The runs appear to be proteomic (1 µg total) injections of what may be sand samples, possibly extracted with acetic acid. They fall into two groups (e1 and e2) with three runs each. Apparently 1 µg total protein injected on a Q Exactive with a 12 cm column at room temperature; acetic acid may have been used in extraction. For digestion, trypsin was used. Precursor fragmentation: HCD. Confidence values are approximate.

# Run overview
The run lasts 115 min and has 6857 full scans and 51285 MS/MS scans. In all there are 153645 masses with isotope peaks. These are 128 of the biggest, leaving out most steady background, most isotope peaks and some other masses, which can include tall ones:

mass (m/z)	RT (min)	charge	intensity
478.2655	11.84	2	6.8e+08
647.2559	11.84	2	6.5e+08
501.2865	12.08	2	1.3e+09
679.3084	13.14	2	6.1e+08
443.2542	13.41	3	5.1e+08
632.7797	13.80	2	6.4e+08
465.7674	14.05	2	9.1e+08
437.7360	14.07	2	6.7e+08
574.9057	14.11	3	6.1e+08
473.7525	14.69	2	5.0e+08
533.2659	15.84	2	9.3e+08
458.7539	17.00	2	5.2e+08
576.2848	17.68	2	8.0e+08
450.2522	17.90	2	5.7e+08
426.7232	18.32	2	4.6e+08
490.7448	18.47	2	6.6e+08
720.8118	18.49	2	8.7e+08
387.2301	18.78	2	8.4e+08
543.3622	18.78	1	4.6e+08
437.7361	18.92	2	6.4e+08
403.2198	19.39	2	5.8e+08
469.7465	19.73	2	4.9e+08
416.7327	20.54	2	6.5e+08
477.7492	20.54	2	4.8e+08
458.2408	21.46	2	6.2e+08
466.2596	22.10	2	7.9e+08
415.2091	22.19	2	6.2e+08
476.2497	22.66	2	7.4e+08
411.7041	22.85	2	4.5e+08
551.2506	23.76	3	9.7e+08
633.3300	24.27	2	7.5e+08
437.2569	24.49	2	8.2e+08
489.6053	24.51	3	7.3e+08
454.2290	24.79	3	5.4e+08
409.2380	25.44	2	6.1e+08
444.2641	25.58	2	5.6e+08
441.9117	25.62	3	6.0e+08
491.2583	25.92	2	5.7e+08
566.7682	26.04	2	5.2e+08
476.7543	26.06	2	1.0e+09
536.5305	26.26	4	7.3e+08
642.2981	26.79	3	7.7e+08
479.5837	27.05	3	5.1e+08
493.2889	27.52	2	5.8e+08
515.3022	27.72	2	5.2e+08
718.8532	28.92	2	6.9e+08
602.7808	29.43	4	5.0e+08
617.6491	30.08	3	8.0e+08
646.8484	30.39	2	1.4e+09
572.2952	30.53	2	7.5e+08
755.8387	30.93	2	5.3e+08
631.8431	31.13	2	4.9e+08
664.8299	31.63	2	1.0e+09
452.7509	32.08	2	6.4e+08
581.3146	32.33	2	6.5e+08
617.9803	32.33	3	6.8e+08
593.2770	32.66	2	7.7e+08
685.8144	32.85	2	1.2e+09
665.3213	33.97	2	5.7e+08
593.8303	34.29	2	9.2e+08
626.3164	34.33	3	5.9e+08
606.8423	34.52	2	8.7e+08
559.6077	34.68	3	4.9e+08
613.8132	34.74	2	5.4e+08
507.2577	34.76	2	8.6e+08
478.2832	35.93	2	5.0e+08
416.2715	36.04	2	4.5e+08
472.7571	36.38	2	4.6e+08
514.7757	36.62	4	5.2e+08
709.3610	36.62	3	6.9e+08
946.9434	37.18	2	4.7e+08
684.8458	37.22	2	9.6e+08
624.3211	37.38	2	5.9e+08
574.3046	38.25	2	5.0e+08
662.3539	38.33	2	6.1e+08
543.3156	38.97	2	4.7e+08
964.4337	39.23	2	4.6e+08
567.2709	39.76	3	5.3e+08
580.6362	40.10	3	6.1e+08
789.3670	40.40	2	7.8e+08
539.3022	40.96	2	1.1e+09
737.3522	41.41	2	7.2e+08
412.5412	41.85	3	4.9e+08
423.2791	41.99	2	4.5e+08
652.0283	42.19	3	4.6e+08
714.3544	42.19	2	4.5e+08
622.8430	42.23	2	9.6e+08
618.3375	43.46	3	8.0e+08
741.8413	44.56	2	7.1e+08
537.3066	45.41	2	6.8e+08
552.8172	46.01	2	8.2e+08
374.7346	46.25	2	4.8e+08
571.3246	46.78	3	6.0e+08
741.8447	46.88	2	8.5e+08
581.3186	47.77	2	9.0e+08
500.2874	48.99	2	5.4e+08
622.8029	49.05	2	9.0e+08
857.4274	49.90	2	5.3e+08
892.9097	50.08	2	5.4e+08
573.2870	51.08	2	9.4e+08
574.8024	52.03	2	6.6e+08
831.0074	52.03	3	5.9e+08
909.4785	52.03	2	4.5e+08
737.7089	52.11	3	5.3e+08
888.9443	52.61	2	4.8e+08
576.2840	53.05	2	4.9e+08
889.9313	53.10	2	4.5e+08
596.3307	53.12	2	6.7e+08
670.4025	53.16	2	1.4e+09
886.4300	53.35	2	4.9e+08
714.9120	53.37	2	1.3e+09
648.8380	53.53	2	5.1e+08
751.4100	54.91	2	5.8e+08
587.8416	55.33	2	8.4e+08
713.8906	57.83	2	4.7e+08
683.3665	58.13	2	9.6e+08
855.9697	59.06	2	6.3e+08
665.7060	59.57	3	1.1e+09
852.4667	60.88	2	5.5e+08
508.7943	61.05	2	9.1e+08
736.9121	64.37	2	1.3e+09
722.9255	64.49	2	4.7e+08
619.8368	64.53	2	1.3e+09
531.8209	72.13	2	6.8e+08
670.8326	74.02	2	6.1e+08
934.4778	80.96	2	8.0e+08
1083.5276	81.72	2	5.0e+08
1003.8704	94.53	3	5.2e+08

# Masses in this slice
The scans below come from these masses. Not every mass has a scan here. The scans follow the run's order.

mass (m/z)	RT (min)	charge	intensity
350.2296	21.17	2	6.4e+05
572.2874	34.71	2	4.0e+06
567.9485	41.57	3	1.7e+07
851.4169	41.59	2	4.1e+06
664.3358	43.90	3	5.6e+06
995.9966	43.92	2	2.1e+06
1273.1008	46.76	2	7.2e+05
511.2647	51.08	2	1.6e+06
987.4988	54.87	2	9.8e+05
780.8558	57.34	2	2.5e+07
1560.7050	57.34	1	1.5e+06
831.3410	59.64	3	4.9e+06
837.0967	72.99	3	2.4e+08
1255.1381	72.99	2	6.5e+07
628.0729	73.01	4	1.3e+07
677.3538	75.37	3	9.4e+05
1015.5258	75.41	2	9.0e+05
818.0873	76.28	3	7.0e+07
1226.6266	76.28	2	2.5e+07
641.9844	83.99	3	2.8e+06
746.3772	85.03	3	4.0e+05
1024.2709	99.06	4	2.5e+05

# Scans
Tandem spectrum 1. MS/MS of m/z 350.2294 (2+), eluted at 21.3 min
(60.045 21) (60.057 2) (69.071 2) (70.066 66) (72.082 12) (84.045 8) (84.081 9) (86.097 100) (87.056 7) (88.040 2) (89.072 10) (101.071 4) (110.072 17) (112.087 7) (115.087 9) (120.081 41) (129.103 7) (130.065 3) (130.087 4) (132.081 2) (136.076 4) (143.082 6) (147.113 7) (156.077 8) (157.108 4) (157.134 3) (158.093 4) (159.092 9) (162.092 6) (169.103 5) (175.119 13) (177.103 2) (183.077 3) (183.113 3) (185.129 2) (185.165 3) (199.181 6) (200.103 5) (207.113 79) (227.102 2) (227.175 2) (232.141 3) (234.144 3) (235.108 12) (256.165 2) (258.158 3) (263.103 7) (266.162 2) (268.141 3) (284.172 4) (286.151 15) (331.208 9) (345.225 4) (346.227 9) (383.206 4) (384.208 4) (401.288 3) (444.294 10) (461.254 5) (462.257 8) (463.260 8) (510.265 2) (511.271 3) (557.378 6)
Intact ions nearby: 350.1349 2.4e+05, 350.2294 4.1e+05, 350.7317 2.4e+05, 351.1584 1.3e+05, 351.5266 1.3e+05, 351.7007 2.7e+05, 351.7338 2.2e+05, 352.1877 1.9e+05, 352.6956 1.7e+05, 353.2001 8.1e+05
Peak labels:
72.082,imm V
86.097,imm L/I
112.087,imm R-NH3
115.087,a2
143.082,b2
157.108,y1-H2O
158.093,y1-NH3
175.119,y1
232.141,y2
256.165,b3
331.208,y3
444.294,y4
557.378,y5
Candidates, best first:
- AALLVGR | likely, 70%

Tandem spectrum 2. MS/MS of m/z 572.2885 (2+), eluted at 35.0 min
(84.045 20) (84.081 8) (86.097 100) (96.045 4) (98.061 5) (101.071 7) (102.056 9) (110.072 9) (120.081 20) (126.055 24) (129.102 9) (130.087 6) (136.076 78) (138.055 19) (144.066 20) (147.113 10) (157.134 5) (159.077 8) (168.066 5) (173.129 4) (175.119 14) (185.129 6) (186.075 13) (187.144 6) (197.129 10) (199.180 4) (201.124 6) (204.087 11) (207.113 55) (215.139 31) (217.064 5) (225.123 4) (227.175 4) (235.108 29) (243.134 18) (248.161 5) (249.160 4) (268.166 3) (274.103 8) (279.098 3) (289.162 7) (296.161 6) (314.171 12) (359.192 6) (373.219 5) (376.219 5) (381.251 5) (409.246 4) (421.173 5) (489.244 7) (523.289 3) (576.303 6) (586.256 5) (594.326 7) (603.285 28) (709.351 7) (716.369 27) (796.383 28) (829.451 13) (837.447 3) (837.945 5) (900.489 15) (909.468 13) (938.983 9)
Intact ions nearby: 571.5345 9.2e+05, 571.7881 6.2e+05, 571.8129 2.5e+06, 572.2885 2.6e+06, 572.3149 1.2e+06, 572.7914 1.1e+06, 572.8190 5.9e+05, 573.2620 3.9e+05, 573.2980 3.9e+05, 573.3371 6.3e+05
Peak labels:
84.045,imm Q-NH3
84.081,imm K-NH3
86.097,imm L/I
101.071,imm Q
120.081,imm F
129.102,y1-H2O
130.087,y1-NH3
136.076,imm Y
147.113,y1
173.129,int IS-CO
201.124,int IS
207.113,a2
235.108,b2
248.161,y2
274.103,int SDA
359.192,y3-NH3
376.219,y3
421.173,int SDAF
523.289,y4
594.326,y5
709.351,y6
796.383,y7
909.468,y8
Candidates, best first:
- AYISDAFQTK | near certain, 99%
Likely also present: ELALINAENR/2 at m/z 571.81, with y1 175.119, b2 243.134, y2 289.162, b3 314.171, y4 489.244, y5 603.285, y6 716.369, y7 829.451, y8 900.489

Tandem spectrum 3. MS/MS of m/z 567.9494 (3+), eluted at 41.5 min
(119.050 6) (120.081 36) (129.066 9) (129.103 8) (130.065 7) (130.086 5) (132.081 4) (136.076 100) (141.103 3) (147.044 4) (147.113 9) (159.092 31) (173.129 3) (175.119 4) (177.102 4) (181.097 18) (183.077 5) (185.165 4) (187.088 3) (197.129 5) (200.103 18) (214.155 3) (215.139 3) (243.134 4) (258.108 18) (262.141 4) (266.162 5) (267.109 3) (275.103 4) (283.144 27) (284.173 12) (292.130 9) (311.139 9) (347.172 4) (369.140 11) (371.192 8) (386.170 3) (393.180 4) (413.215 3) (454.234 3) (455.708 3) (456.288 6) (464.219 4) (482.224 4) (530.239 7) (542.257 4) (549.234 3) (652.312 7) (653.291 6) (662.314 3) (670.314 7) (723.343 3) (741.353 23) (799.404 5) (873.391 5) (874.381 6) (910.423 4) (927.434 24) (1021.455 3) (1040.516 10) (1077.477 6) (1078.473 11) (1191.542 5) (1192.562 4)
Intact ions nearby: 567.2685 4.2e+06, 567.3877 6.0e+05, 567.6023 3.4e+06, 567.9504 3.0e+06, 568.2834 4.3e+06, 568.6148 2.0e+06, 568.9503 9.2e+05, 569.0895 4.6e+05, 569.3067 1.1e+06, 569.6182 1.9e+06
Peak labels:
129.066,int GA
129.103,y1-H2O
130.086,y1-NH3
136.076,imm Y
147.113,y1
159.092,imm W
200.103,int AQ
215.139,int EI-CO
243.134,int EI
258.108,int QE
266.162,y2-H2O
267.109,int EH
275.103,b2-NH3
284.173,y2
292.130,b2
371.192,int GAEI
386.170,int QGAE
413.215,y3
455.708,y7-NH3²⁺
464.219,y7²⁺
542.257,y4
549.234,b5
652.312,y5-H2O
653.291,y5-NH3
662.314,b6
670.314,y5
723.343,y6-H2O
741.353,y6
927.434,y7
1040.516,y8
Candidates, best first:
- YQGAEILWAQEEHK | near certain, 99%
Likely also present: YFAQIGFSQQHMDK/3 at m/z 567.27, with y2 262.141, b2 311.139, y3 393.180, y4 530.239, y7 873.391, y9 1077.477

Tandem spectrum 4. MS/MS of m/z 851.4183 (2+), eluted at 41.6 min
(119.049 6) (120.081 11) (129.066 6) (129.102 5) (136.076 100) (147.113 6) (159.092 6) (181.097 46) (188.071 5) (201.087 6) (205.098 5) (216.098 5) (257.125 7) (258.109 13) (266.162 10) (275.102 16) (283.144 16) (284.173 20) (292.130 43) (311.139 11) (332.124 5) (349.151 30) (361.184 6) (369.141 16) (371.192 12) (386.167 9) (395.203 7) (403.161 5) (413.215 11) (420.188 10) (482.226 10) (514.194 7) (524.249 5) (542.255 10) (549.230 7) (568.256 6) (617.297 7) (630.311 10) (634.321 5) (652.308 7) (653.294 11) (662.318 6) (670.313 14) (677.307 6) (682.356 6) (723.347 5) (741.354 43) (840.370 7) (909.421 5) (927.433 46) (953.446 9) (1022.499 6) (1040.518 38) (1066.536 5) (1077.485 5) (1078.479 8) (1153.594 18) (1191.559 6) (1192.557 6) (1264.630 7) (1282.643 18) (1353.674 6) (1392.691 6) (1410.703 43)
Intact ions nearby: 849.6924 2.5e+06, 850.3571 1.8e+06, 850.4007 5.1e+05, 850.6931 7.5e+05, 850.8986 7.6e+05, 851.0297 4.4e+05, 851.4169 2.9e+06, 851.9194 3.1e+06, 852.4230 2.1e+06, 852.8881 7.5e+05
Same neutral mass as scan 3, at another charge and at about the same time. The peaks in common include scan 3's y1, y2, y3, y4, y5, y6, y7 and y8.
Peak labels:
129.066,int GA
129.102,y1-H2O
136.076,imm Y
147.113,y1
159.092,imm W
201.087,int AE
257.125,int QGA
258.109,int QE
266.162,y2-H2O
275.102,b2-NH3
284.173,y2
292.130,b2
332.124,b3-NH3
349.151,b3
371.192,int GAEI
386.167,int QGAE
395.203,y3-H2O
403.161,b4-NH3
413.215,y3
420.188,b4
524.249,y4-H2O
542.255,y4
549.230,b5
634.321,a6
652.308,y5-H2O
653.294,y5-NH3
662.318,b6
670.313,y5
723.347,y6-H2O
741.354,y6
909.421,y7-H2O
927.433,y7
1022.499,y8-H2O
1040.518,y8
1153.594,y9
1264.630,y10-H2O
1282.643,y10
1353.674,y11
1392.691,y12-H2O
1410.703,y12
Candidates, best first:
- YQGAEILWAQEEHK | near certain, 99%
Likely also present: YSNSDAIIYVGC[Carbamidomethyl]GER/2 at m/z 852.39, with y3 361.184, y6 677.307, y7 840.370, y8 953.446, y9 1066.536

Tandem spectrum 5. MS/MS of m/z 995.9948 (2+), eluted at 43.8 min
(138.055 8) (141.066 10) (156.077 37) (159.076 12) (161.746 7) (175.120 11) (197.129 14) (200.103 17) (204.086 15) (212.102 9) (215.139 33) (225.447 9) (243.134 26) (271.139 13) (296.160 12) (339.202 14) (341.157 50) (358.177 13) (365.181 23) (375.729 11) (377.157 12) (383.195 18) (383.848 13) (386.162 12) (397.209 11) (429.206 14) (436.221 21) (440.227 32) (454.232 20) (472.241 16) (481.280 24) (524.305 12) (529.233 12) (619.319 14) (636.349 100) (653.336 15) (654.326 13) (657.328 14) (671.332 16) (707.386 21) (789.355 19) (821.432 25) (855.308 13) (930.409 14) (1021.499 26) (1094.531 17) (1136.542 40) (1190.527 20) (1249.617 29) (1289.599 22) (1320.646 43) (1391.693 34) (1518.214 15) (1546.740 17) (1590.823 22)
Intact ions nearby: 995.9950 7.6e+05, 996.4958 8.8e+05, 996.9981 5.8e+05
Peak labels:
141.066,int AS-H2O
156.077,y1
159.076,int AS
197.129,int PV
200.103,int AQ
215.139,a2
243.134,b2
271.139,int AQA
296.160,b3-H2O
341.157,y3
383.195,b4-H2O
440.227,y4
454.232,b5-H2O
472.241,b5
481.280,int PVVNA
619.319,y6-NH3
636.349,y6
653.336,b7-H2O
671.332,b7
707.386,y7
821.432,y8
1021.499,y10
1136.542,y11
1249.617,y12
1320.646,y13
1391.693,y14
Candidates, best first:
- ELASAQAALDAENAPVVNAH | near certain, 99%

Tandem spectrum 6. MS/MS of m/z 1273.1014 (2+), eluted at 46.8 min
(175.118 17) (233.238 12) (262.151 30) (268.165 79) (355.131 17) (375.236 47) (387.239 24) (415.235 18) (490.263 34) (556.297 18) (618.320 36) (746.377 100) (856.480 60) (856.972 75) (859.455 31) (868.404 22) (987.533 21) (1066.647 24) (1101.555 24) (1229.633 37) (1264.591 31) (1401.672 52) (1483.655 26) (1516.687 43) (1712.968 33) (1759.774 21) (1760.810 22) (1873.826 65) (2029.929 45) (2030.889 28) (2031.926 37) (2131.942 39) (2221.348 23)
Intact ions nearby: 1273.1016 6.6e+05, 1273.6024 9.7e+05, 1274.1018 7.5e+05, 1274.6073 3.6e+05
Peak labels:
175.118,y1
262.151,y2
268.165,b3
375.236,y3
387.239,a4
415.235,b4
490.263,y4
618.320,y5
746.377,y6
859.455,y7
987.533,y8
1101.555,y9
1229.633,y10
1264.591,precursor-NH3²⁺
1401.672,y12
1516.687,y13
1759.774,y15
1873.826,y16
2029.929,y18
Candidates, best first:
- PAVFTGVNNEDGDQNQIQQDISR | near certain, 99%

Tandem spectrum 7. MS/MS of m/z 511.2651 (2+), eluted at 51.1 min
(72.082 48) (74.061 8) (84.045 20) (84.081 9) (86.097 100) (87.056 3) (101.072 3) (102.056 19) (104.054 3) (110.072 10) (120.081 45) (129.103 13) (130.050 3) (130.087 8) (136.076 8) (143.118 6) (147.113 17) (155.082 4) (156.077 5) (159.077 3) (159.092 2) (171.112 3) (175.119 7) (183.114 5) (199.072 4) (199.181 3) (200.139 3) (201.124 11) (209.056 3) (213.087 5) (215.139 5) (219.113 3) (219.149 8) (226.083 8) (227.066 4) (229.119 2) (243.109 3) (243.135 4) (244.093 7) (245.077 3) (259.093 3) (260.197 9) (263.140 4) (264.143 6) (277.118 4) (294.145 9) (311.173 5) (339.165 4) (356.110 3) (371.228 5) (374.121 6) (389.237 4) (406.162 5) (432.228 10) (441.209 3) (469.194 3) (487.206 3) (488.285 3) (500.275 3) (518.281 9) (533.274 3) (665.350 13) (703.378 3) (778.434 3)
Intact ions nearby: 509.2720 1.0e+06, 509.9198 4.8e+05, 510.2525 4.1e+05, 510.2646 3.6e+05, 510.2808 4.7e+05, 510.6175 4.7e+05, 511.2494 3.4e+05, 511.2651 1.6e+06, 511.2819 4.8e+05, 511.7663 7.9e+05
Peak labels:
84.045,imm E-H2O
84.081,imm K-NH3
86.097,imm L/I
87.056,imm N
102.056,a1
120.081,imm F
129.103,y1-H2O
130.087,y1-NH3
147.113,y1
215.139,int EL-CO
226.083,b2-H2O
227.066,b2-NH3
243.135,int EL
244.093,b2
259.093,int EE
260.197,y2
277.118,int FE
339.165,b3-H2O
371.228,y3-H2O
389.237,y3
406.162,int FEE
500.275,y4-H2O
518.281,y4
665.350,y5
778.434,y6
Candidates, best first:
- ENIFEELK | near certain, 99%

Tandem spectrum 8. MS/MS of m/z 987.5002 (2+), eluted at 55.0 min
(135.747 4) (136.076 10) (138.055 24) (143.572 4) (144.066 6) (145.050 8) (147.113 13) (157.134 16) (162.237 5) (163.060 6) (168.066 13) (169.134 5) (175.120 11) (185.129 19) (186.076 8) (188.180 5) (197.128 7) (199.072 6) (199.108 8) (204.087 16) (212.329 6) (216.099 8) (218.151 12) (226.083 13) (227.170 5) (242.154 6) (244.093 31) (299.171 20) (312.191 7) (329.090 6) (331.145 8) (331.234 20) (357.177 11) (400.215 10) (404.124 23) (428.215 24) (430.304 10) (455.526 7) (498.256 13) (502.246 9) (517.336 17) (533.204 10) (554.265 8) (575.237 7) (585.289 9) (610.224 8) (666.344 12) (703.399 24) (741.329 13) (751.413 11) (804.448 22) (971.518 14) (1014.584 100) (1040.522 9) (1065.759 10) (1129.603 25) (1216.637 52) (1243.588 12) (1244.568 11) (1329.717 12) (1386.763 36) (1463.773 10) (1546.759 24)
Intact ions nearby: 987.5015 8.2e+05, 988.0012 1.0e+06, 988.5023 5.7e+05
Peak labels:
147.113,y1
157.134,a2
185.129,b2
216.099,int NE-CO
218.151,y2
226.083,int NE-H2O
244.093,int NE
299.171,b3
312.191,int PLT
331.145,int C[Carbamidomethyl]GL
331.234,y3
357.177,int LNE
404.124,int NEC[Carbamidomethyl]
428.215,b4
430.304,y4
498.256,int PLTGE
517.336,y5
585.289,int PLTGES
703.399,y7
741.329,b7-NH3
804.448,y8
1014.584,y10
1129.603,y11
1216.637,y12
1329.717,y13
1386.763,y14
Candidates, best first:
- ALNEC[Carbamidomethyl]GLSDPLTGESVLAK | near certain, 99%

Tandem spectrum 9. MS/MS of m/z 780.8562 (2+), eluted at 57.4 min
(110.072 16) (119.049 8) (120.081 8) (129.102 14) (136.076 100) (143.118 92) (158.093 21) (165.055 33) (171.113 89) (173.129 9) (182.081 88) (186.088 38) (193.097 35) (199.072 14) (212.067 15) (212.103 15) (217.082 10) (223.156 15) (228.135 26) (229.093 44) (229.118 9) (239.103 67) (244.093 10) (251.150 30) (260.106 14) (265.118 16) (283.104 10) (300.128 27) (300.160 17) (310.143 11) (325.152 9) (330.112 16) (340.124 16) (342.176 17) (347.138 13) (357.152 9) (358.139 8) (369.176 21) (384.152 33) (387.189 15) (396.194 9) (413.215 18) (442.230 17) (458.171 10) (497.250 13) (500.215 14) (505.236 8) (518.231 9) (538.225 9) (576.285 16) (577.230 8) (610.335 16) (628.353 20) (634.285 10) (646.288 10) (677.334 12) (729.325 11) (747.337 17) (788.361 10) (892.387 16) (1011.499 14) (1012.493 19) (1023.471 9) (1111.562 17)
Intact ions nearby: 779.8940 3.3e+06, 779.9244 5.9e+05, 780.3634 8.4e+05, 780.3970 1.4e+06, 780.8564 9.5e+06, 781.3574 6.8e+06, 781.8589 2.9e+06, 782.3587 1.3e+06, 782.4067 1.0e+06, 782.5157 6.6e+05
Peak labels:
136.076,imm Y
143.118,a2
158.093,int NA-CO
171.113,b2
182.081,y1
186.088,int NA
199.072,int ES-H2O
217.082,int ES
228.135,int LN
229.093,int NN
229.118,int VE
239.103,y2
260.106,int MQ
265.118,int TY
300.160,b3
310.143,y3
342.176,int LNN
347.138,int SMQ
357.152,int NNAG
369.176,b4-H2O
387.189,b4
413.215,int LNNA
500.215,b5-H2O
518.231,b5
538.225,y5
634.285,y6-NH3
646.288,b6
729.325,b7-H2O
747.337,b7
892.387,b8-H2O
1023.471,b9
Candidates, best first:
- AVESMQTYLNNAGY | near certain, 99%

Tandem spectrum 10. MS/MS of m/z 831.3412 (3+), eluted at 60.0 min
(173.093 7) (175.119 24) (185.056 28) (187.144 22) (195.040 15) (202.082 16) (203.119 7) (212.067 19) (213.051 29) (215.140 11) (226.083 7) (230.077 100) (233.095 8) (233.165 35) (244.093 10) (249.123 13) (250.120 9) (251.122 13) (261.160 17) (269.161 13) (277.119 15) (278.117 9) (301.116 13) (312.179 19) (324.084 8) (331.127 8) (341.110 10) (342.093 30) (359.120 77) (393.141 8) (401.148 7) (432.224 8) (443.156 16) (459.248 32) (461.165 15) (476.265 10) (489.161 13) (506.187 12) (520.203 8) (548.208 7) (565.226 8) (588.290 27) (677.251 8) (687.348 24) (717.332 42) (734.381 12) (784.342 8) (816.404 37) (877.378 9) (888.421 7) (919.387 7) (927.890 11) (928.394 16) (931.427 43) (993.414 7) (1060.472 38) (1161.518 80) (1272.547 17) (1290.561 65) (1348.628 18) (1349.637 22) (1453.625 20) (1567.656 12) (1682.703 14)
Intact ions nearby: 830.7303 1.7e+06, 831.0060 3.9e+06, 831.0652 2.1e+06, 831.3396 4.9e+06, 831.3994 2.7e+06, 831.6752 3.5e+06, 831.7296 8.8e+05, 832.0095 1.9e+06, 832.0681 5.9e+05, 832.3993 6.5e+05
Peak labels: none made
Candidates, best first: no reliable match
Some peaks fit a peptide that may have been co-isolated: DNEFMTADNYETEDVEEFHR/3 at m/z 831.01, with y1 175.119, b2 230.077, y2 312.179, b3 359.120, y3 459.248, b4 506.187, y4 588.290, y5 717.332, y6 816.404, y7 931.427, y8 1060.472, y9 1161.518, y10 1290.561, y11 1453.625, y13 1682.703

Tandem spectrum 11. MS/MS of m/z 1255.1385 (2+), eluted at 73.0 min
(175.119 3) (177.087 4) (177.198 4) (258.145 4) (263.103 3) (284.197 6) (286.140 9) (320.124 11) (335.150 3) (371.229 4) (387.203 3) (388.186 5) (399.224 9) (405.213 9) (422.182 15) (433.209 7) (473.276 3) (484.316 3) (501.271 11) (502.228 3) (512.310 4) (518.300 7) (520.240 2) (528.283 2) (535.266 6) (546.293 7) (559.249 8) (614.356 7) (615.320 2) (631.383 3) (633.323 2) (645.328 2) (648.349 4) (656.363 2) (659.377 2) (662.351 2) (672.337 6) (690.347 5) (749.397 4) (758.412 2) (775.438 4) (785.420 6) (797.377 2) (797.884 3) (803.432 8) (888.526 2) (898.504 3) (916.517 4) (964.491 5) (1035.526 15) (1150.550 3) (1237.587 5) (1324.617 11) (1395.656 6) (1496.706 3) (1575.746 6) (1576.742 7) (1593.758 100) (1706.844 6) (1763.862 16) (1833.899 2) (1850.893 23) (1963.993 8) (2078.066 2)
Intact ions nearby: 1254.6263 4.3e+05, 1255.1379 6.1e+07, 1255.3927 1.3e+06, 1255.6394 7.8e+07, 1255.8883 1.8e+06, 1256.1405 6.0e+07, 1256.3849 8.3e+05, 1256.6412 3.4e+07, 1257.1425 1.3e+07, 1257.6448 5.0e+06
Peak labels:
175.119,y1
258.145,int LSG
263.103,b2
284.197,int GLL
286.140,int DGL
320.124,b3
335.150,y2
371.229,int LLSG
388.186,int ASQT
399.224,int DGLL
405.213,a4
422.182,y3
433.209,b4
518.300,a5
528.283,b5-H2O
535.266,y4
546.293,b5
631.383,a6
648.349,y5
659.377,b6
749.397,y6
775.438,a8
785.420,b8-H2O
797.377,y15²⁺
797.884,y15²⁺ 13C
803.432,b8
888.526,a9
898.504,b9-H2O
916.517,b9
964.491,y8
1035.526,y9
1150.550,y10
1237.587,y11
1324.617,y12
1395.656,y13
1496.706,y14
1575.746,y15-H2O
1576.742,y15-NH3
1593.758,y15
1706.844,y16
1763.862,y17
1850.893,y18
1963.993,y19
Candidates, best first:
- FDGLLLSGLPTASSDASQTLISC[Carbamidomethyl]R | near certain, 99%

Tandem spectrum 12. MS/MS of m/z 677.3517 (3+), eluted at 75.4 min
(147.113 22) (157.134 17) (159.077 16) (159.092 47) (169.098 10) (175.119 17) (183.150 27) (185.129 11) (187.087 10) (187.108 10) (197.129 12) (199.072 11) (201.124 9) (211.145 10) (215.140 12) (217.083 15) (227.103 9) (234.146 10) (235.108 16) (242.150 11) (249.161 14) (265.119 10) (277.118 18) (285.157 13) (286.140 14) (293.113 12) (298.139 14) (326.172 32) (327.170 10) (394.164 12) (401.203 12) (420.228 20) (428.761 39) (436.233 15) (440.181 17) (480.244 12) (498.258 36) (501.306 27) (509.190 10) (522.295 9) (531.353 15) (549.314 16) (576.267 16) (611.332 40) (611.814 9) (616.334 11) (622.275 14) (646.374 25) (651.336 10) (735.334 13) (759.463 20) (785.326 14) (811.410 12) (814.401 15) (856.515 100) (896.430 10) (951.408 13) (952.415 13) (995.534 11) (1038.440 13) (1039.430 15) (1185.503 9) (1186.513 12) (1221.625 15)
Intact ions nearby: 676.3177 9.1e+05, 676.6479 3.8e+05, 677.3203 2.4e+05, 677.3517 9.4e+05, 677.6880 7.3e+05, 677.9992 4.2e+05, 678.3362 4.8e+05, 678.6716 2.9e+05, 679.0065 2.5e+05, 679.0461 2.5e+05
Peak labels:
147.113,y1
249.161,a2
326.172,int PLD
394.164,int TEY
401.203,int LDTA
428.761,y8²⁺
440.181,int EYF
498.258,int PLDTA
509.190,int YDTE
531.353,y5
622.275,b5
646.374,y6
759.463,y7
785.326,b6
811.410,y14-NH3²⁺
856.515,y8
Candidates, best first:
- IYDTEYFEIPLDTAIVK | very likely, 90%
Likely also present: NGLVSEIQFSSEDAEWSK/3 at m/z 675.99, with y2 234.146, b3 285.157, y3 420.228, y6 735.334, y8 951.408, y9 1038.440, y10 1185.503

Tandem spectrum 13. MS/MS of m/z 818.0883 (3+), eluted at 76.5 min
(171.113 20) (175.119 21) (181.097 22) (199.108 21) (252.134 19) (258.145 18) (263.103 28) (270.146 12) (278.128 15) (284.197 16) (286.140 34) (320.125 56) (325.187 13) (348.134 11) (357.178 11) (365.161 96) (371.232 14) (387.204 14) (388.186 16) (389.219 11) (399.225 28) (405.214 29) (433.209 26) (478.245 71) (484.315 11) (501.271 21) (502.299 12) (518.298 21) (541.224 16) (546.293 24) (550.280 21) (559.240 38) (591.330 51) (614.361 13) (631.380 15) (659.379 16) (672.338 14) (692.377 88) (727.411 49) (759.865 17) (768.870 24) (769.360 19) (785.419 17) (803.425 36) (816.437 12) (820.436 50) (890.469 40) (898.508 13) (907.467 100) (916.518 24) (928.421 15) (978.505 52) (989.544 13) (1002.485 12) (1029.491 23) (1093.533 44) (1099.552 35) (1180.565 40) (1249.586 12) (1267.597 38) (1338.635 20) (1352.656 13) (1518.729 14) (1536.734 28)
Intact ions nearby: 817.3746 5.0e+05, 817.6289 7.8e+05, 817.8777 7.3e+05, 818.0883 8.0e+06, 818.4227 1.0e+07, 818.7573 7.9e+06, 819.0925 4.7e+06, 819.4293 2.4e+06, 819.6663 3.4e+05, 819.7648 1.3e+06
Relative to scan 11, the neutral mass is about 57.02 Da lighter. The peaks in common include scan 11's b2, b3, b4, b5, b6, b8, b9 and y1. Moved by the same mass: that scan's y2 to 278.128, y3 to 365.161, y4 to 478.245, y5 to 591.330, y6 to 692.377.
Peak labels:
171.113,int GL
175.119,y1
181.097,int PT-H2O
199.108,int PT
252.134,int PTA-H2O
258.145,int LSG
263.103,b2
270.146,int PTA
278.128,y2
284.197,int GLL
286.140,int DGL
320.125,b3
348.134,y3-NH3
357.178,int PTAS
365.161,y3
371.232,int LLSG
388.186,int ASQT
399.225,int DGLL
405.214,a4
433.209,b4
478.245,y4
518.298,a5
546.293,b5
559.240,int PTASSD
591.330,y5
631.380,a6
659.379,b6
692.377,y6
759.865,y15-H2O²⁺
768.870,y15²⁺
785.419,b8-H2O
803.425,b8
820.436,y7
898.508,b9-H2O
907.467,y8
916.518,b9
978.505,y9
1093.533,y10
1180.565,y11
1249.586,y12-H2O
1267.597,y12
1338.635,y13
1518.729,y15-H2O
1536.734,y15
Candidates, best first:
- FDGLLLSGLPTASSDASQTLISCR | near certain, 99%

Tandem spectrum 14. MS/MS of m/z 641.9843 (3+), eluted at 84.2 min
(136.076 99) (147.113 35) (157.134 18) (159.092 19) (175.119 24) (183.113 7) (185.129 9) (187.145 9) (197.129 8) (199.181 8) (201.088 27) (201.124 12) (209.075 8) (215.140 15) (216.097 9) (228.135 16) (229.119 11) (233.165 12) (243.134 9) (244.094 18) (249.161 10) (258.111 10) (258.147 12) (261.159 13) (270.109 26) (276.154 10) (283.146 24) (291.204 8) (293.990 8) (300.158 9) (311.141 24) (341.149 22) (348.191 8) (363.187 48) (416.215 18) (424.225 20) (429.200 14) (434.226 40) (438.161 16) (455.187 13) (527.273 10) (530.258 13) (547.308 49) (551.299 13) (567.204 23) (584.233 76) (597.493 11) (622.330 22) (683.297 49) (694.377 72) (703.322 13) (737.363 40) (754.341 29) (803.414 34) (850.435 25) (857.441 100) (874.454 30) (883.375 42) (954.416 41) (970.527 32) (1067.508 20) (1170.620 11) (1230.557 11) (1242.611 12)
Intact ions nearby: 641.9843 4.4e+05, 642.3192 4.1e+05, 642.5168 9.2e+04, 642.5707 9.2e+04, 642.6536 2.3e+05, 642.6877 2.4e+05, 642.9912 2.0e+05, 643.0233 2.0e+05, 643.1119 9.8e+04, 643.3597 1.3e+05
Peak labels:
136.076,imm Y
147.113,y1
157.134,int AI-CO
185.129,int AI
201.088,int AE
201.124,int EV-CO
216.097,int NE-CO
229.119,int EV
233.165,int FL-CO
244.094,int NE
258.147,y2-H2O
261.159,int FL
270.109,b3
276.154,y2
283.146,int YF-CO
300.158,int EVA
311.141,int YF
341.149,b4
348.191,int AIY
363.187,y3
416.215,y4-H2O
424.225,int IYF
429.200,int EVAE
434.226,y4
438.161,b5-NH3
455.187,b5
547.308,y5
567.204,b6-NH3
584.233,b6
683.297,b7
694.377,y6
754.341,b8
857.441,y7
883.375,b9
954.416,b10
970.527,y8
1067.508,b11
1170.620,y10
1230.557,b12
Candidates, best first:
- PGDANEVAEAIYFLASEK | near certain, 99%

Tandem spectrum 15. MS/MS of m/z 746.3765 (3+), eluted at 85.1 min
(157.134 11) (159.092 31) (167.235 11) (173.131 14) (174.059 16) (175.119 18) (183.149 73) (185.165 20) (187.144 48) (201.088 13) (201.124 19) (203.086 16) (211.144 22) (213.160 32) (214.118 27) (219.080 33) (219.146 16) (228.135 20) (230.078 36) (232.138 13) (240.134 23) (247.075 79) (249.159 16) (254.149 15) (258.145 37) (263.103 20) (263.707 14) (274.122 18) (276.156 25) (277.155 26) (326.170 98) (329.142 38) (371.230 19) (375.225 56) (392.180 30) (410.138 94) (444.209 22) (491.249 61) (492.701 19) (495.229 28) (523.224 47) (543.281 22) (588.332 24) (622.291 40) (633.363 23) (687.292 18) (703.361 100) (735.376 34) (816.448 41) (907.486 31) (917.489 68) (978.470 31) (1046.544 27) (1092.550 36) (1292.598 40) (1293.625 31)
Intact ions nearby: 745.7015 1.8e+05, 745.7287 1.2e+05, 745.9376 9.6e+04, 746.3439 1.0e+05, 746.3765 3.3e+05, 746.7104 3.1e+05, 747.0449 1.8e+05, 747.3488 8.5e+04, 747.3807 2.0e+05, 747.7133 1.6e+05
Peak labels:
183.149,int LP-CO
185.165,int IV-CO
211.144,int LP
213.160,int IV
214.118,int NV
219.080,a2
230.078,int DN
247.075,b2
249.159,int YI-CO
258.145,y2-H2O
276.156,y2
277.155,int YI
326.170,int PID
375.225,y3
392.180,int DYI
410.138,b3
444.209,int TIDN
491.249,int DYIV
495.229,a4
523.224,b4
588.332,y5
622.291,b5
703.361,y6
735.376,b6
816.448,y7
917.489,y8
1046.544,y9
1292.598,y11
Candidates, best first:
- MDYIVLPIDMETIDNVVEK | near certain, 99%

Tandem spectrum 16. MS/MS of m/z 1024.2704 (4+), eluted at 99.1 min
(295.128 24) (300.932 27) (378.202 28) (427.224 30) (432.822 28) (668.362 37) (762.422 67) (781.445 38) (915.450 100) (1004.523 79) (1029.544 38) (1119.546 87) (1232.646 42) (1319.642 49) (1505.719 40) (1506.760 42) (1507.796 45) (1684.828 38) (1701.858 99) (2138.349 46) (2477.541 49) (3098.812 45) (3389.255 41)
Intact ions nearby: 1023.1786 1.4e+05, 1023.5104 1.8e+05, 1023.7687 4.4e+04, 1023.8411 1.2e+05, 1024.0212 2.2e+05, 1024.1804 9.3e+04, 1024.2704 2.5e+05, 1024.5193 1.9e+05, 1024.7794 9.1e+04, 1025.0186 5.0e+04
Peak labels:
668.362,int PSELLQ
762.422,y7
1004.523,y10
1119.546,y11
1232.646,y12
1319.642,y13
1505.719,y14
1684.828,y16-NH3
1701.858,y16
Candidates, best first:
- DASYAYQLGTAGANLNPSELLQIPVWSLDGNAAC[Carbamidomethyl]ASLLK isolated at M+2 | toss-up, 55%

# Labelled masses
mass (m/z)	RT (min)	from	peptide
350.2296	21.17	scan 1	AALLVGR (uncertain)
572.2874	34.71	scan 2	AYISDAFQTK
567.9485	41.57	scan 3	YQGAEILWAQEEHK
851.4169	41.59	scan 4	YQGAEILWAQEEHK
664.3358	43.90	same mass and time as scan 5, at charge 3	ELASAQAALDAENAPVVNAH
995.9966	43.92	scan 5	ELASAQAALDAENAPVVNAH
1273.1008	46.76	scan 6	PAVFTGVNNEDGDQNQIQQDISR
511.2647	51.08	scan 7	ENIFEELK
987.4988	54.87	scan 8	ALNEC[Carbamidomethyl]GLSDPLTGESVLAK
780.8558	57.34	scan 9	AVESMQTYLNNAGY
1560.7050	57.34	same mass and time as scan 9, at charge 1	AVESMQTYLNNAGY
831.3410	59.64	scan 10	no label
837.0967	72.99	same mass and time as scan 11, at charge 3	FDGLLLSGLPTASSDASQTLISC[Carbamidomethyl]R
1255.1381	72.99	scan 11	FDGLLLSGLPTASSDASQTLISC[Carbamidomethyl]R
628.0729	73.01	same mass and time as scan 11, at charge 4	FDGLLLSGLPTASSDASQTLISC[Carbamidomethyl]R
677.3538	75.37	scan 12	IYDTEYFEIPLDTAIVK
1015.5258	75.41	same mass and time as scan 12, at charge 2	IYDTEYFEIPLDTAIVK
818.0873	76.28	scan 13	FDGLLLSGLPTASSDASQTLISCR
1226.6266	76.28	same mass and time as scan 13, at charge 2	FDGLLLSGLPTASSDASQTLISCR
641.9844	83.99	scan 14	PGDANEVAEAIYFLASEK
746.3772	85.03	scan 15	MDYIVLPIDMETIDNVVEK
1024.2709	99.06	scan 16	DASYAYQLGTAGANLNPSELLQIPVWSLDGNAAC[Carbamidomethyl]ASLLK isolated at M+2 (uncertain)